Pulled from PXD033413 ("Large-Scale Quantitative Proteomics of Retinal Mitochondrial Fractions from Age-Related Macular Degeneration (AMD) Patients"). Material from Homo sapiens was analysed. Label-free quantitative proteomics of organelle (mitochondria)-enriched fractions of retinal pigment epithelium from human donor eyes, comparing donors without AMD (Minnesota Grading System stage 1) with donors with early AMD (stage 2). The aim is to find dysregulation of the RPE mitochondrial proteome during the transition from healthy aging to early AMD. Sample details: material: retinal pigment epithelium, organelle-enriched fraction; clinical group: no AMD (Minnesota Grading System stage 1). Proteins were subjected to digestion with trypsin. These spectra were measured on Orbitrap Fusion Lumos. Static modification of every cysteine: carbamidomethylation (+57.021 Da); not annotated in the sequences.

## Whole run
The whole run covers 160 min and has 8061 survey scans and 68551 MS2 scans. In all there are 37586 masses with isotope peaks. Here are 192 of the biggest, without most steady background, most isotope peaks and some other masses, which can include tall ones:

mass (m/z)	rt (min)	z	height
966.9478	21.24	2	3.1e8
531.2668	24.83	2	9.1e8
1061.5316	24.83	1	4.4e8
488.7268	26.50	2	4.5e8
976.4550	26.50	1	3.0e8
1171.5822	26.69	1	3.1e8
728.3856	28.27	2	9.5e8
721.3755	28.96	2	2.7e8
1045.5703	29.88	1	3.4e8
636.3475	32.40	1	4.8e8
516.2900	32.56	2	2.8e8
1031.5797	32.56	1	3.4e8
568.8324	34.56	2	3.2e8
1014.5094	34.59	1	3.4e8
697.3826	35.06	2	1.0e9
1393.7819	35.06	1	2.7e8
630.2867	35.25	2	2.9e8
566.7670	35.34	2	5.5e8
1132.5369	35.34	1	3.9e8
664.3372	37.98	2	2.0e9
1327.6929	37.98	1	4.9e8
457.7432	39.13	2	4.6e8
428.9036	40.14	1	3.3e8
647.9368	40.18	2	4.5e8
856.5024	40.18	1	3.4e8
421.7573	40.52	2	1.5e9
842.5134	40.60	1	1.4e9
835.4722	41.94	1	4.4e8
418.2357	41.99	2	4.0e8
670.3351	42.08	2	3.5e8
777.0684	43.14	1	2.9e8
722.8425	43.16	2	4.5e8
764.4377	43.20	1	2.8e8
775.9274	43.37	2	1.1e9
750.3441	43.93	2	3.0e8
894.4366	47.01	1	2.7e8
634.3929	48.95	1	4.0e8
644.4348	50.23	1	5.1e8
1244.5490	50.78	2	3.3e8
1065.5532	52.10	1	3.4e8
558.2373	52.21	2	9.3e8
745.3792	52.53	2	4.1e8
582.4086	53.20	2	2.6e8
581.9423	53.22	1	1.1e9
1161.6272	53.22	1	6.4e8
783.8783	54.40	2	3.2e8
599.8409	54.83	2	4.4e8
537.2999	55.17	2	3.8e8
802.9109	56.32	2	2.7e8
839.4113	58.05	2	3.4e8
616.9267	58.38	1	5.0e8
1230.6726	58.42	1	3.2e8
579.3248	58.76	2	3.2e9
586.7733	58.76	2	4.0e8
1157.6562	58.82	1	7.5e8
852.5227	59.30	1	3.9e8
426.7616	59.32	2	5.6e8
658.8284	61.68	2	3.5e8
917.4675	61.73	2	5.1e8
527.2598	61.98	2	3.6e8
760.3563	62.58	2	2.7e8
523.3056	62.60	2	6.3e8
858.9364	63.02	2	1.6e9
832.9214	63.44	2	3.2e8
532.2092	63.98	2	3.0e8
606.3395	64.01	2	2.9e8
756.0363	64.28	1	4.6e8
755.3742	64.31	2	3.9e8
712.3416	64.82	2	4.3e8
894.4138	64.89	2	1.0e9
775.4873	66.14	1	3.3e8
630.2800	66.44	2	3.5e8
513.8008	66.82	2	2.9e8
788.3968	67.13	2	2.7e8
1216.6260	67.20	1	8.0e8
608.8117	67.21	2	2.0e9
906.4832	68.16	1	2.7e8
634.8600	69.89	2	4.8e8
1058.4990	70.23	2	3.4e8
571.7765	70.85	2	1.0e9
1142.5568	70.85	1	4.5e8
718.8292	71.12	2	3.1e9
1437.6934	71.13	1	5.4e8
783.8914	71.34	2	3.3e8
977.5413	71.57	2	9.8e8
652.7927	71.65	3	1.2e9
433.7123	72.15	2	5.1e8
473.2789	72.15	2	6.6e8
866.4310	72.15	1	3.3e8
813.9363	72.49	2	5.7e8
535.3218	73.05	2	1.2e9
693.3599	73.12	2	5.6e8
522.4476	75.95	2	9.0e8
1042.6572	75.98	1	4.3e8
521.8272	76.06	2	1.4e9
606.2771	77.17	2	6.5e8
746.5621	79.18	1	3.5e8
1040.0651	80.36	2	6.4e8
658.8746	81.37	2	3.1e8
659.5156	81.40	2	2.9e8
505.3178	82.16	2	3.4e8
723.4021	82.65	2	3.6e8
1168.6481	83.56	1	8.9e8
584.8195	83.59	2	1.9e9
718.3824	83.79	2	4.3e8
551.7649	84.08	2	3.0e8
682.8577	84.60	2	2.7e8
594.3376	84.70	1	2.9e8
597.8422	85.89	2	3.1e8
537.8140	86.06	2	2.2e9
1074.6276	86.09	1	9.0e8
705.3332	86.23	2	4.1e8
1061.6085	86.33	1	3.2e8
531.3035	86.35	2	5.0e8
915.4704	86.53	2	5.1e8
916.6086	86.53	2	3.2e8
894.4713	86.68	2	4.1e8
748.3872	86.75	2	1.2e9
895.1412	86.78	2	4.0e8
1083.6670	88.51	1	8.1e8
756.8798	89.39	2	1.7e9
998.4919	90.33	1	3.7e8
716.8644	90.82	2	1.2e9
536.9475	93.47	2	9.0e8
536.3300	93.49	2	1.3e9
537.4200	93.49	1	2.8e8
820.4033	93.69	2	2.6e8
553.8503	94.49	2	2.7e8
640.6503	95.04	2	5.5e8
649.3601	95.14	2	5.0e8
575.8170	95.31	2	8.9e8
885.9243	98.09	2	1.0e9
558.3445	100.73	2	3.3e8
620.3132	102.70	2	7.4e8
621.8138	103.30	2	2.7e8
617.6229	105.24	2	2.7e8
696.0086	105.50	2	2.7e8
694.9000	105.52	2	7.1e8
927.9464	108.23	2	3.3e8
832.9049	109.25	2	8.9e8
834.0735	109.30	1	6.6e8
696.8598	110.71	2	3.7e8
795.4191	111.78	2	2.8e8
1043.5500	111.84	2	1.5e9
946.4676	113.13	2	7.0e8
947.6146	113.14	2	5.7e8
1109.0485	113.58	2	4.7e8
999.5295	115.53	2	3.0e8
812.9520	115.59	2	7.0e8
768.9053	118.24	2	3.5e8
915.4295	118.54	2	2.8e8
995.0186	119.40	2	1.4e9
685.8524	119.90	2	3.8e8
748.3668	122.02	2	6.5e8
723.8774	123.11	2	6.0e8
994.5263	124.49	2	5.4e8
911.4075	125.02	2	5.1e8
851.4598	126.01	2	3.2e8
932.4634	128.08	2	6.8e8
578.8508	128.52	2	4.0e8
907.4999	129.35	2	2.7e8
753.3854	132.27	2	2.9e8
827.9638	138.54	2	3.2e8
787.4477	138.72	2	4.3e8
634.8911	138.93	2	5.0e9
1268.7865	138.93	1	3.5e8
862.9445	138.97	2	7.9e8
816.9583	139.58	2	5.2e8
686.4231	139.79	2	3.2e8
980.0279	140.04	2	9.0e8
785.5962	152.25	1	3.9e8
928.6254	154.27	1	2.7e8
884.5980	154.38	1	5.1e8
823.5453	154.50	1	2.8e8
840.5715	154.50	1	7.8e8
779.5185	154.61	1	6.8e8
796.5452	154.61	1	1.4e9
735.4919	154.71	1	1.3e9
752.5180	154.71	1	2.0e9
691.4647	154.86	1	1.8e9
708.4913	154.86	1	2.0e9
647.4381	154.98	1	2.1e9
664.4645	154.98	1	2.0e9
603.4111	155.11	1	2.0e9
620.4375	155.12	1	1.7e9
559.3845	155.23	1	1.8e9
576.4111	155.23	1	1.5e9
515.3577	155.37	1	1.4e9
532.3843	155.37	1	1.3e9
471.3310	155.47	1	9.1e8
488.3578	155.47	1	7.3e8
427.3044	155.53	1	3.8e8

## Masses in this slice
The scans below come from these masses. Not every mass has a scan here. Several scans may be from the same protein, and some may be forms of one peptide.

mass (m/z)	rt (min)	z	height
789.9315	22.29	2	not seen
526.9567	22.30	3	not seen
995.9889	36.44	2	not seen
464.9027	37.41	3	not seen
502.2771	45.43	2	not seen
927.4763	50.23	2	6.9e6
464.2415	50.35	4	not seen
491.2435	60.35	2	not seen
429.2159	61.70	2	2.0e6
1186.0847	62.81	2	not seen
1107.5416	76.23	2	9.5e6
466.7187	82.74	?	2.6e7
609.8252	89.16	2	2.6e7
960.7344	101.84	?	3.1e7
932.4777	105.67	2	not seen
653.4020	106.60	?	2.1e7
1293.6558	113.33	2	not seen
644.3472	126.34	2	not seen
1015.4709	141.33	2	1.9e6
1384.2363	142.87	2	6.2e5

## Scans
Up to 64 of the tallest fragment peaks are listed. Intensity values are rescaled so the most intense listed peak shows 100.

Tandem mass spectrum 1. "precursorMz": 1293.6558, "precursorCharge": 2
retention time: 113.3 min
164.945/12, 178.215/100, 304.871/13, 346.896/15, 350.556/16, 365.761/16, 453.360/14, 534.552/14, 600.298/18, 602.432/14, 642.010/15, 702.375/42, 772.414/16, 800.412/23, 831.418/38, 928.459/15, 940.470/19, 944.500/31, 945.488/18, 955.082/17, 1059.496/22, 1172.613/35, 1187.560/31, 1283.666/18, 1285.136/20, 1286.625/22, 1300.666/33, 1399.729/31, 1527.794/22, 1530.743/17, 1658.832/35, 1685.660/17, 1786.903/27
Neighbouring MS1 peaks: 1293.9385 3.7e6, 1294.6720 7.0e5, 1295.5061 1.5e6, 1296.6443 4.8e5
Best match: VNKEESLQMQVQDILEQNEALK
Certainty: highly likely
From: Kinectin (KTN1, Q86UP2)
Assigned peaks:
b5: 600.298
y6: 702.375
a7: 772.414
b7: 800.412
y7: 831.418
b8: 928.459
y8: 944.500
b9: 1059.496
y10: 1172.613
b10: 1187.560
p-NH3 2+: 1285.136
b11: 1286.625
y11: 1300.666
y12: 1399.729
y13: 1527.794
y14: 1658.832
y15: 1786.903

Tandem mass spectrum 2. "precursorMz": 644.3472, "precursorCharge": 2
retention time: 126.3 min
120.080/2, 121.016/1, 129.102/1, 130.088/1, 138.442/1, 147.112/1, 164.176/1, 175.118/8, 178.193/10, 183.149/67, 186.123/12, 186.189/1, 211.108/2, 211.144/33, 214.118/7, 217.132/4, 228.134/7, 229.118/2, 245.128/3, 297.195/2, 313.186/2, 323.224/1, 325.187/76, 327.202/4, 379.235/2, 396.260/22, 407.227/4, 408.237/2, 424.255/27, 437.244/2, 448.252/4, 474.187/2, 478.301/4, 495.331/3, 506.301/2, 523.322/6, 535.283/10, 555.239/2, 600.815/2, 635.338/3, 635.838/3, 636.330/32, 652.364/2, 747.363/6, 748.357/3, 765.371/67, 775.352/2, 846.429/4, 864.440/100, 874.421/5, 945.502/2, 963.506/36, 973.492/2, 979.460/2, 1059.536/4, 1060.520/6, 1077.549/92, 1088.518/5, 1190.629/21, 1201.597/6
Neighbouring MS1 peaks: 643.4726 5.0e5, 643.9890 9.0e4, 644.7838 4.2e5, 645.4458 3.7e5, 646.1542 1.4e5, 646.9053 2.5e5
Best match: PLNVVETSSSVR
Certainty: almost certain
From: Kinectin (KTN1, Q86UP2)
Assigned peaks:
y1: 175.118
a2: 183.149
int NV-CO: 186.123
int VE-H2O: 211.108
b2: 211.144
int NV: 214.118
int LN: 228.134
int VE: 229.118
a3: 297.195
int NVV: 313.186
b3: 325.187
int LNV: 327.202
a4: 396.260
b4-NH3: 407.227
b4: 424.255
y4: 448.252
a5: 495.331
b5-NH3: 506.301
b5: 523.322
y5: 535.283
p-H2O 2+: 635.338
p-NH3 2+: 635.838
y6: 636.330
b6: 652.364
y7-H2O: 747.363
y7: 765.371
y8-H2O: 846.429
y8: 864.440
y9-H2O: 945.502
y9: 963.506
y10-H2O: 1059.536
y10-NH3: 1060.520
y10: 1077.549
y11: 1190.629

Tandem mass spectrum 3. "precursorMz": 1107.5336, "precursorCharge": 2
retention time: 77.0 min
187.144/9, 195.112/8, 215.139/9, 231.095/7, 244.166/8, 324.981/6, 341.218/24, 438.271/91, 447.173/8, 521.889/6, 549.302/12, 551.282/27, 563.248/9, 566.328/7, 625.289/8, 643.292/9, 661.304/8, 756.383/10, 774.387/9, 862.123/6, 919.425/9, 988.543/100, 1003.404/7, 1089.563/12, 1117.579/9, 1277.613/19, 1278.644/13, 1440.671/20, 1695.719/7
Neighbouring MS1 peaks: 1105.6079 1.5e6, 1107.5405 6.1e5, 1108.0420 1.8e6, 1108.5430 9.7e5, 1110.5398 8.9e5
Best match: TLTETDLYCEPPEVQPPPK
Certainty: almost certain
From: Plexin-B2 (PLXNB2, O15031)
Assigned peaks:
a2: 187.144
int PP: 195.112
b2: 215.139
int TE: 231.095
y2: 244.166
y3: 341.218
y4: 438.271
int TETD: 447.173
y5-NH3: 549.302
int PPEVQ: 551.282
y5: 566.328
b6-H2O: 643.292
b6: 661.304
b7-H2O: 756.383
b7: 774.387
y9: 988.543
y10: 1117.579
y11: 1277.613
y12: 1440.671

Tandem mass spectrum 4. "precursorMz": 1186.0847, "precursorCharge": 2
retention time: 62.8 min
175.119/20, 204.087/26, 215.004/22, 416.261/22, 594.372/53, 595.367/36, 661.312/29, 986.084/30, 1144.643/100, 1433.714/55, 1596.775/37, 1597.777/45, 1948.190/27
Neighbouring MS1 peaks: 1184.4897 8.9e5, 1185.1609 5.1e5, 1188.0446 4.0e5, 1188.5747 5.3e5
Best match: TLTETDLYCEPPEVQPPPKR selected as M+1
Certainty: highly likely
From: Plexin-B2 (PLXNB2, O15031)
Assigned peaks:
y1: 175.119
y5: 594.372
b6: 661.312
y10: 1144.643
y12: 1433.714
y13: 1596.775
y13 isotope: 1597.777

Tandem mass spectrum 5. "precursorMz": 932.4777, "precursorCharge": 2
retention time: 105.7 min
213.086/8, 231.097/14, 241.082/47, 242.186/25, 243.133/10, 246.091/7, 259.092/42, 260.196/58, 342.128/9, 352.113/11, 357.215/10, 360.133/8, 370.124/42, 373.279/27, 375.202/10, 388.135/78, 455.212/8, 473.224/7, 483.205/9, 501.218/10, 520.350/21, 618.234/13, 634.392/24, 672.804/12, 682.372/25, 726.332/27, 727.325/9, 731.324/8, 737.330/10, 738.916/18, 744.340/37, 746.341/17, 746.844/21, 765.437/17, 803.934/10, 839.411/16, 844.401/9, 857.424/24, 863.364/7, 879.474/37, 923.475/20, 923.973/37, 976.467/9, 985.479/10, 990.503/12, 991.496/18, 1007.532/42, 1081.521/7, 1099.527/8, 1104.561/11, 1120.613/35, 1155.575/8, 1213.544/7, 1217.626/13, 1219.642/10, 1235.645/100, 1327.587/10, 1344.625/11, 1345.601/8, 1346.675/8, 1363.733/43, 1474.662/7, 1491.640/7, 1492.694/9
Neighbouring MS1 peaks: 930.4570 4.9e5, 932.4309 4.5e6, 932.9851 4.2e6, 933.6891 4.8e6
Best match: EEELKDIQNMNFLLK
Certainty: almost certain
From: Kinectin (KTN1, Q86UP2)
Assigned peaks:
a2: 231.097
b2-H2O: 241.082
y2-H2O: 242.186
int EL: 243.133
int NM: 246.091
b2: 259.092
y2: 260.196
int LKD: 357.215
int NMN: 360.133
b3-H2O: 370.124
y3: 373.279
int NFL: 375.202
b3: 388.135
a4: 473.224
b4-H2O: 483.205
b4: 501.218
y4: 520.350
y5: 634.392
b11 2+: 672.804
y11 2+: 682.372
b6-H2O: 726.332
b12-H2O 2+: 737.330
y12 2+: 738.916
b6: 744.340
b12 2+: 746.341
b12 2+ isotope: 746.844
y6: 765.437
b7-H2O: 839.411
b7: 857.424
y7: 879.474
p-H2O 2+: 923.475
p-NH3 2+: 923.973
b8: 985.479
y8-NH3: 990.503
y8: 1007.532
b9-H2O: 1081.521
b9: 1099.527
y9: 1120.613
b10-NH3: 1213.544
y10-H2O: 1217.626
y10: 1235.645
b11-NH3: 1327.587
y11: 1363.733
b12-NH3: 1474.662

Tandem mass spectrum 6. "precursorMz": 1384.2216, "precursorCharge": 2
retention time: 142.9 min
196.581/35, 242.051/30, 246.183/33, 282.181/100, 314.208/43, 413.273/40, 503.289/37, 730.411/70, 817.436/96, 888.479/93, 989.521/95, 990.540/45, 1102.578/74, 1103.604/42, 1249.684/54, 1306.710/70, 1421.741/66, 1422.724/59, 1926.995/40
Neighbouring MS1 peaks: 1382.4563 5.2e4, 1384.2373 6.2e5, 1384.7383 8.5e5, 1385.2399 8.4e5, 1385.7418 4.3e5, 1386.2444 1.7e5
Best match: VSLLLTNTFDLEDGFLTASNLEQVK
Certainty: highly likely
From: Sodium- and chloride-dependent transporter XTRP3 (SLC6A20, Q9NP91)
Assigned peaks:
y2: 246.183
b3-H2O: 282.181
int SLL: 314.208
b4: 413.273
y4: 503.289
y6: 730.411
y7: 817.436
y8: 888.479
y9: 989.521
y11: 1249.684
y12: 1306.710
y13: 1421.741

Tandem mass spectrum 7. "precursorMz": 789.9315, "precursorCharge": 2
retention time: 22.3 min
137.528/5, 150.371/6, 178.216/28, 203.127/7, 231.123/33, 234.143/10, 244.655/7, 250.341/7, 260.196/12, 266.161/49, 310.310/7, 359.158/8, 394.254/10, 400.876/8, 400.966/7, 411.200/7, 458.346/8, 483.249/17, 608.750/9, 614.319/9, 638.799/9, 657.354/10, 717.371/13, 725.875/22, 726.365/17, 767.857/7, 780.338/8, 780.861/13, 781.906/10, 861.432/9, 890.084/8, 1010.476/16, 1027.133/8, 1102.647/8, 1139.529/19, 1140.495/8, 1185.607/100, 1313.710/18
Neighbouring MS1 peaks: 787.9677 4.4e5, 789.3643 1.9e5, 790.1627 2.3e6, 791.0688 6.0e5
Best match: KHKPQVSQQEELK
Certainty: highly likely
From: Ubiquinol-cytochrome c reductase complex assembly factor 6 (UQCC6, Q69YU5)
Assigned peaks:
y2: 260.196
b2: 266.161
b3: 394.254
y11 2+: 657.354
y12-NH3 2+: 717.371
y7: 861.432
y10: 1185.607
y11: 1313.710

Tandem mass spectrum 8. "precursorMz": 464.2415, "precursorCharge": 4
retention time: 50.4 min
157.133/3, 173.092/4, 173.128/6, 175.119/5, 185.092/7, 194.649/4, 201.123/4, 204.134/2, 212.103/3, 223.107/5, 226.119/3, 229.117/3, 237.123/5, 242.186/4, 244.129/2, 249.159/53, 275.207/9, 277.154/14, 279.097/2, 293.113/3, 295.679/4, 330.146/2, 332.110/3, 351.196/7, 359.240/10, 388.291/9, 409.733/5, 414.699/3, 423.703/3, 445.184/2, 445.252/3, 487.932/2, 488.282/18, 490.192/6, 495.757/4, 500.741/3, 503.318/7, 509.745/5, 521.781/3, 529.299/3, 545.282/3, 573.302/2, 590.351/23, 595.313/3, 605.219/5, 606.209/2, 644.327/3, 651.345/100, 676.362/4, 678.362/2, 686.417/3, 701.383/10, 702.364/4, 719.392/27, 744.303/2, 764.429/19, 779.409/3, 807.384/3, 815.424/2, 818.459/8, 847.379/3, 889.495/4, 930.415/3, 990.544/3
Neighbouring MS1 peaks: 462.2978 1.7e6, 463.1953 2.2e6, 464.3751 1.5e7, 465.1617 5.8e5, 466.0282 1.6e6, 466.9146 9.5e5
Best match: QTYDDKLTAVESDLKK
Certainty: almost certain
From: Collectin-12 (COLEC12, Q5KU26)
Assigned peaks:
y3 2+: 194.649
b2-H2O: 212.103
y2: 275.207
y5 2+: 295.679
int ESD: 332.110
y6-H2O 2+: 351.196
y3: 388.291
y7 2+: 409.733
b7-H2O 2+: 423.703
y8 2+: 445.252
y13 3+: 487.932
b4-H2O: 490.192
y4: 503.318
b9-H2O 2+: 509.745
y5: 590.351
b5-H2O: 605.219
b5-NH3: 606.209
y6-H2O: 701.383
y6-NH3: 702.364
y6: 719.392
y7: 818.459
b7-NH3: 847.379
y8: 889.495
y9: 990.544

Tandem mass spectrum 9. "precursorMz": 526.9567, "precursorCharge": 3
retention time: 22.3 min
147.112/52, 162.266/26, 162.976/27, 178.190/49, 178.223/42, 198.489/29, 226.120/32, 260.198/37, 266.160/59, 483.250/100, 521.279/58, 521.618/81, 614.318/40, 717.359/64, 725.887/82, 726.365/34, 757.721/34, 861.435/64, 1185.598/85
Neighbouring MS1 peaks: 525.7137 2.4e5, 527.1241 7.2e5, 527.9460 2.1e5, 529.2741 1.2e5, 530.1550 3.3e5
Same neutral mass as scan 7, at another charge and at about the same time. The peaks in common include scan 7's b2, y2, y7 and y10.
Best match: KHKPQVSQQEELK
Certainty: almost certain
From: Ubiquinol-cytochrome c reductase complex assembly factor 6 (UQCC6, Q69YU5)
Assigned peaks:
y1: 147.112
int PQ: 226.120
y2: 260.198
b2: 266.160
p-NH3 3+: 521.279
p-NH3 3+ isotope: 521.618
y12-NH3 2+: 717.359
y12 2+: 725.887
y7: 861.435
y10: 1185.598

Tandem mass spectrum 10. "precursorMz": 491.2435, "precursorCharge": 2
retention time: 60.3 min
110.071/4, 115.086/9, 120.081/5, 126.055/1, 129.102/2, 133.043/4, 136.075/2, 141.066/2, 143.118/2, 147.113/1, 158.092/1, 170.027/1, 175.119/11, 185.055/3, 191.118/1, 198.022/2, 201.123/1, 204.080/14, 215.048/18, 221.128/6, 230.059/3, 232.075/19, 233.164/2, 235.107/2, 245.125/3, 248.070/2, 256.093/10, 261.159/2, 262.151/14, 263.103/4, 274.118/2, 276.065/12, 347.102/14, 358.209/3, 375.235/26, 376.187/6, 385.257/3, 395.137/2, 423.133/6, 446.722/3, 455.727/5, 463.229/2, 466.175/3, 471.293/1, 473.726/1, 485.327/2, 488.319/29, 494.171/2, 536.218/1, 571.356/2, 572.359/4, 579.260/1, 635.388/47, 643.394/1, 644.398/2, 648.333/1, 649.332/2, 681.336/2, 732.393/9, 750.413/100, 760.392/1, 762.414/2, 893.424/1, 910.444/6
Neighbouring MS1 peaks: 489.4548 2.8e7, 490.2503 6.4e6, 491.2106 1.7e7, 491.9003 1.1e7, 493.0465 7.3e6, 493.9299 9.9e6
Best match: ACDFLLSR
Certainty: almost certain
From: Lanosterol synthase (LSS, P48449)
Assigned peaks:
F immonium: 120.081
C(cam) immonium: 133.043
y1-NH3: 158.092
y1: 175.119
int LS: 201.123
a2: 204.080
b2: 232.075
int FL-CO: 233.164
int DF-CO: 235.107
y2-NH3: 245.125
int CD-CO: 248.070
int FL: 261.159
y2: 262.151
int DF: 263.103
int CD: 276.065
b3: 347.102
y3-NH3: 358.209
y3: 375.235
int DFL: 376.187
int CDF: 423.133
y7-H2O 2+: 446.722
y7 2+: 455.727
a4: 466.175
y4-NH3: 471.293
y4: 488.319
b4: 494.171
int CDFL: 536.218
y5: 635.388
y6: 750.413
y7-NH3: 893.424
y7: 910.444

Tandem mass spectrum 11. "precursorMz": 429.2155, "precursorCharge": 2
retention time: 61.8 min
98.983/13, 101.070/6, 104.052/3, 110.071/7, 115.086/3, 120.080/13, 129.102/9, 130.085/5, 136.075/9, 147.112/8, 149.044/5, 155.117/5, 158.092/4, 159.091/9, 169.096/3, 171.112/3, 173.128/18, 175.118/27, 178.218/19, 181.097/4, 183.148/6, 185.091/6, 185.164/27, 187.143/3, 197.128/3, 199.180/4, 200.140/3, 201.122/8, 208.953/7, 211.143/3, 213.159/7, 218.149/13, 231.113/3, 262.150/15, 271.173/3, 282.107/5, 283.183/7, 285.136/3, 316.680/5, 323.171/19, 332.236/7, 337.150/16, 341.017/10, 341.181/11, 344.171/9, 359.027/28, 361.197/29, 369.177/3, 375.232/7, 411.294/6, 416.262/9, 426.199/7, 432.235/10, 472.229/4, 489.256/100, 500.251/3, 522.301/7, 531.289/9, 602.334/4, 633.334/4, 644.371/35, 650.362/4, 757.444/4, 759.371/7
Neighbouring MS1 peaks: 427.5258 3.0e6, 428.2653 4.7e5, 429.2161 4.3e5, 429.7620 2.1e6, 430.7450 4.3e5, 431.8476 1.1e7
Best match: [Gln->pyro-Glu]-QGSIGAWR
Certainty: almost certain
From: Sodium- and chloride-dependent transporter XTRP3 (SLC6A20, Q9NP91)
Assigned peaks:
Q immonium: 101.070
y1-NH3: 158.092
W immonium: 159.091
y1: 175.118
a4: 341.181
y2-NH3: 344.171
y2: 361.197
b4: 369.177
b5: 426.199
y3: 432.235
y4-NH3: 472.229
y4: 489.256
y5: 602.334

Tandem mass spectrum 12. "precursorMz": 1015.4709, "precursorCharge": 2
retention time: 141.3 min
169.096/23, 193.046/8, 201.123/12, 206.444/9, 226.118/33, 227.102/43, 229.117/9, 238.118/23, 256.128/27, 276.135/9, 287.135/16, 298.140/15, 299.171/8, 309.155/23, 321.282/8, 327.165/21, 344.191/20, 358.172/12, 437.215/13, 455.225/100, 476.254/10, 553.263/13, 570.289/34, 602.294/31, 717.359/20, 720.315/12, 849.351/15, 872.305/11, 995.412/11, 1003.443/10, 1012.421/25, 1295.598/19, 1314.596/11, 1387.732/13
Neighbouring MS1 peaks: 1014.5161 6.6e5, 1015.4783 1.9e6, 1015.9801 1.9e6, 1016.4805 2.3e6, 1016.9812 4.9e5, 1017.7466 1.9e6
Best match: DLSFQEEYSTLFPASAQP
Certainty: highly likely
From: Isoform 1B of Synaptogyrin-1 (SYNGR1, O43759-2) (or a close relative)
Assigned peaks:
int PA: 169.096
a2: 201.123
y2-H2O: 226.118
y2-NH3: 227.102
b2: 229.117
int PAS-H2O: 238.118
int PAS: 256.128
int FQ: 276.135
int SAQ: 287.135
b3-H2O: 298.140
int PASA: 327.165
int ASAQ: 358.172
y5-H2O: 455.225
y6-NH3: 553.263
y6: 570.289
y7: 717.359
b6: 720.315
b7: 849.351
b8-NH3: 995.412
b8: 1012.421
b11-H2O: 1295.598

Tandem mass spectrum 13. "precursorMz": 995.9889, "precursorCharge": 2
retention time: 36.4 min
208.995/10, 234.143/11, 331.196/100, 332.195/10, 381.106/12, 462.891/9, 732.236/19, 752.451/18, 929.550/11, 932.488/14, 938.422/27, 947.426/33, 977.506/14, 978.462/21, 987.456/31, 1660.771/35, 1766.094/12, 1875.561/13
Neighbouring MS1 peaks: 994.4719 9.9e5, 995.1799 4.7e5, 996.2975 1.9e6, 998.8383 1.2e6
Best match: NGSDDQDKKVETLMVPSK
Certainty: about even
From: Kinectin (KTN1, Q86UP2), if the peptide is right
Assigned peaks:
y2: 234.143
y3: 331.196
b7: 732.236
b15: 1660.771

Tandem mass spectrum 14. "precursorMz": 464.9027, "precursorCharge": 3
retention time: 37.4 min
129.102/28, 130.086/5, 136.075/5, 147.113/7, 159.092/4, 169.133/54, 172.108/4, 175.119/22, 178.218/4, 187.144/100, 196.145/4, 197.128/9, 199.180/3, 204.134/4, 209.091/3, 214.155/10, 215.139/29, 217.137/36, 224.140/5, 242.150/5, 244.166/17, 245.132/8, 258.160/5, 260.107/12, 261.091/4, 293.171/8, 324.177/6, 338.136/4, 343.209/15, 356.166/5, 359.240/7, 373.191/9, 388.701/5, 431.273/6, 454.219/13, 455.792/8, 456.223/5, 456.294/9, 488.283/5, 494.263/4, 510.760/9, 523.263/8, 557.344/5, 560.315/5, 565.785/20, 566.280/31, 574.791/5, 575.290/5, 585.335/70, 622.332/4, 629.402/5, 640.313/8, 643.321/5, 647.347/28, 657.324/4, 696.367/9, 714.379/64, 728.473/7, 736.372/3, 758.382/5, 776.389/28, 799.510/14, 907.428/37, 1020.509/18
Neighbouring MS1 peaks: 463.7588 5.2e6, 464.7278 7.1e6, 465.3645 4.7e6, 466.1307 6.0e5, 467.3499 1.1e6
Best match: LMQLMESEQKR
Certainty: almost certain
From: Kinectin (KTN1, Q86UP2)
Assigned peaks:
y1: 175.119
a2: 217.137
b2: 245.132
y5 2+: 324.177
b3-NH3: 356.166
b3: 373.191
y6 2+: 388.701
y3: 431.273
y7 2+: 454.219
y8 2+: 510.760
y4: 560.315
y9-H2O 2+: 565.785
y9-NH3 2+: 566.280
y9 2+: 574.791
y9 2+ isotope: 575.290
y10 2+: 640.313
y5: 647.347
y6-H2O: 758.382
y6: 776.389
y7: 907.428
y8: 1020.509
Looks chimeric with: TIEPEALR, charge 2, m/z 464.76; its peaks: b2 215.139, y3 359.240, y4 488.283, y5 585.335, y6 714.379

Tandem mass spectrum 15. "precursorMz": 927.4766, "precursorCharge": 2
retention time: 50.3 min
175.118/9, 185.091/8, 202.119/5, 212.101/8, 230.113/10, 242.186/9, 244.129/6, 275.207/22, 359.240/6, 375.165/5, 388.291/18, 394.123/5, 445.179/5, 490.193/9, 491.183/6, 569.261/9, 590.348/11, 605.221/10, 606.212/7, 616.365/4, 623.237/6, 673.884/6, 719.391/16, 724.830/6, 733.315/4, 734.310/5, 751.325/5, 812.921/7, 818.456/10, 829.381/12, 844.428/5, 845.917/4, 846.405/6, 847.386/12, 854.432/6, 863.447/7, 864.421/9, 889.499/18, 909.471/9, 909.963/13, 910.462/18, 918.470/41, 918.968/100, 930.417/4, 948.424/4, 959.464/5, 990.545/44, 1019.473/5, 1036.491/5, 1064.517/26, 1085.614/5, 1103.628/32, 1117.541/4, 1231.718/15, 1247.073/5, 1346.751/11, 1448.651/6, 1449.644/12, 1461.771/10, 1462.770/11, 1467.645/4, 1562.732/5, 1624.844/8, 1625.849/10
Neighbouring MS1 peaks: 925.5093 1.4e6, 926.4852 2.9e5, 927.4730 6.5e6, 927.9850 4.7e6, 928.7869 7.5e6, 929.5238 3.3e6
The same neutral mass as scan 8, in a different charge state and at about the same time. The peaks in common include that scan's y2, y3, y5, y6, y7, y8 and y9.
Best match: QTYDDKLTAVESDLKK
Certainty: almost certain
From: Collectin-12 (COLEC12, Q5KU26)
Assigned peaks:
a2: 202.119
b2-H2O: 212.101
b2: 230.113
int KL: 242.186
int DK: 244.129
y2: 275.207
b3-H2O: 375.165
y3: 388.291
int YDD: 394.123
b4-H2O: 490.193
b4-NH3: 491.183
y5: 590.348
b5-H2O: 605.221
y11 2+: 616.365
b5: 623.237
y12 2+: 673.884
y6: 719.391
b13-H2O 2+: 724.830
b6-H2O: 733.315
b6: 751.325
y14 2+: 812.921
y7: 818.456
b15-NH3 2+: 845.917
b7-H2O: 846.405
b7-NH3: 847.386
b15 2+: 854.432
y15 2+: 863.447
y8: 889.499
p-H2O 2+: 918.470
p-NH3 2+: 918.968
b8-NH3: 948.424
y9: 990.545
b9-NH3: 1019.473
b9: 1036.491
y10-H2O: 1085.614
y10: 1103.628
b10-H2O: 1117.541
y11: 1231.718
y12: 1346.751
b13-H2O: 1448.651
b13-NH3: 1449.644
y13: 1461.771
y13 isotope: 1462.770
b14-NH3: 1562.732
y14: 1624.844
y14 isotope: 1625.849

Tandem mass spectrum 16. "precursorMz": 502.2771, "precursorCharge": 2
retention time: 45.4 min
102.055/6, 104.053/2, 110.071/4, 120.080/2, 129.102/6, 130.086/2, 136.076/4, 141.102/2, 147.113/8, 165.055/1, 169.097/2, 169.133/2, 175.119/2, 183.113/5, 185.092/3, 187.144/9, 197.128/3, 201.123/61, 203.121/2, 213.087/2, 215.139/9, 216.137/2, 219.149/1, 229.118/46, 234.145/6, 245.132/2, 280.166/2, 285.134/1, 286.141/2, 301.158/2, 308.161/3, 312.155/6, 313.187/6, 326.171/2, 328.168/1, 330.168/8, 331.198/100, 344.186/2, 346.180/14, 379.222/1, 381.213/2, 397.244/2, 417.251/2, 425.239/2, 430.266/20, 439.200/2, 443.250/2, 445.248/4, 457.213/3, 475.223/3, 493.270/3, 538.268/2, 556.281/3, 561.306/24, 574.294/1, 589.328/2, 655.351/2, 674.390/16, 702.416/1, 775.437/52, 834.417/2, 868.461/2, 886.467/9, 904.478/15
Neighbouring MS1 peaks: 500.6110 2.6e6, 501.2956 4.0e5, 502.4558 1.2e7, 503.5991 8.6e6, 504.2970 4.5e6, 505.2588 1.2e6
Best match: VETLMVPSK
Certainty: almost certain
From: Kinectin (KTN1, Q86UP2)
Assigned peaks:
E immonium: 102.055
M immonium: 104.053
y1-H2O: 129.102
y1-NH3: 130.086
y1: 147.113
int VP-CO: 169.133
int PS: 185.092
int TL-CO: 187.144
int VP: 197.128
a2: 201.123
int TL: 215.139
y2-H2O: 216.137
b2: 229.118
y2: 234.145
int LM: 245.132
b3-H2O: 312.155
y3-H2O: 313.187
int MVP: 328.168
b3: 330.168
y3: 331.198
int TLM: 346.180
y7-H2O 2+: 379.222
b4-H2O: 425.239
y4: 430.266
b4: 443.250
int TLMV: 445.248
int ETLM: 475.223
p-H2O 2+: 493.270
b5-H2O: 556.281
y5: 561.306
b5: 574.294
b6-H2O: 655.351
y6: 674.390
y7: 775.437
y8-H2O: 886.467
y8: 904.478

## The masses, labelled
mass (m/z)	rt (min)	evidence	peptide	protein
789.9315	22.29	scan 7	KHKPQVSQQEELK	UQCC6
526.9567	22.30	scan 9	KHKPQVSQQEELK	UQCC6
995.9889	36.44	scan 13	NGSDDQDKKVETLMVPSK (uncertain)	KTN1, if the peptide is right
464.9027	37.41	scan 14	LMQLMESEQKR	KTN1
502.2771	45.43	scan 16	VETLMVPSK	KTN1
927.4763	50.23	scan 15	QTYDDKLTAVESDLKK	COLEC12
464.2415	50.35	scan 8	QTYDDKLTAVESDLKK	COLEC12
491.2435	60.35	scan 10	ACDFLLSR	LSS
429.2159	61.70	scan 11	[Gln->pyro-Glu]-QGSIGAWR	SLC6A20
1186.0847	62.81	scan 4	TLTETDLYCEPPEVQPPPKR selected as M+1	PLXNB2
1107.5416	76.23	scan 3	TLTETDLYCEPPEVQPPPK	PLXNB2
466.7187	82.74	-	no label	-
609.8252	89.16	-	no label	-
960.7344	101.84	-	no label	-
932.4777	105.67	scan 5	EEELKDIQNMNFLLK	KTN1
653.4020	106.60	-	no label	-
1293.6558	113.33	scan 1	VNKEESLQMQVQDILEQNEALK	KTN1
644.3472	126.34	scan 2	PLNVVETSSSVR	KTN1
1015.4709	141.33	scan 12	DLSFQEEYSTLFPASAQP	SYNGR1 (or a close relative)
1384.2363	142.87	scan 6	VSLLLTNTFDLEDGFLTASNLEQVK	SLC6A20

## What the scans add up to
- Scans 1, 2, 5, 14 and 16: 5 peptides of Kinectin (KTN1, Q86UP2). These scans cover residues 101-112, 181-189, 550-582 and 634-648 of its 1357 residues. Scan 13 may belong here too.
- Scans 3 and 4: 2 peptides of Plexin-B2 (PLXNB2, O15031). These scans cover residues 1141-1160 of its 1838 residues.
- Scans 6 and 11: 2 peptides of Sodium- and chloride-dependent transporter XTRP3 (SLC6A20, Q9NP91). These scans cover residues 71-78 and 313-337 of its 592 residues.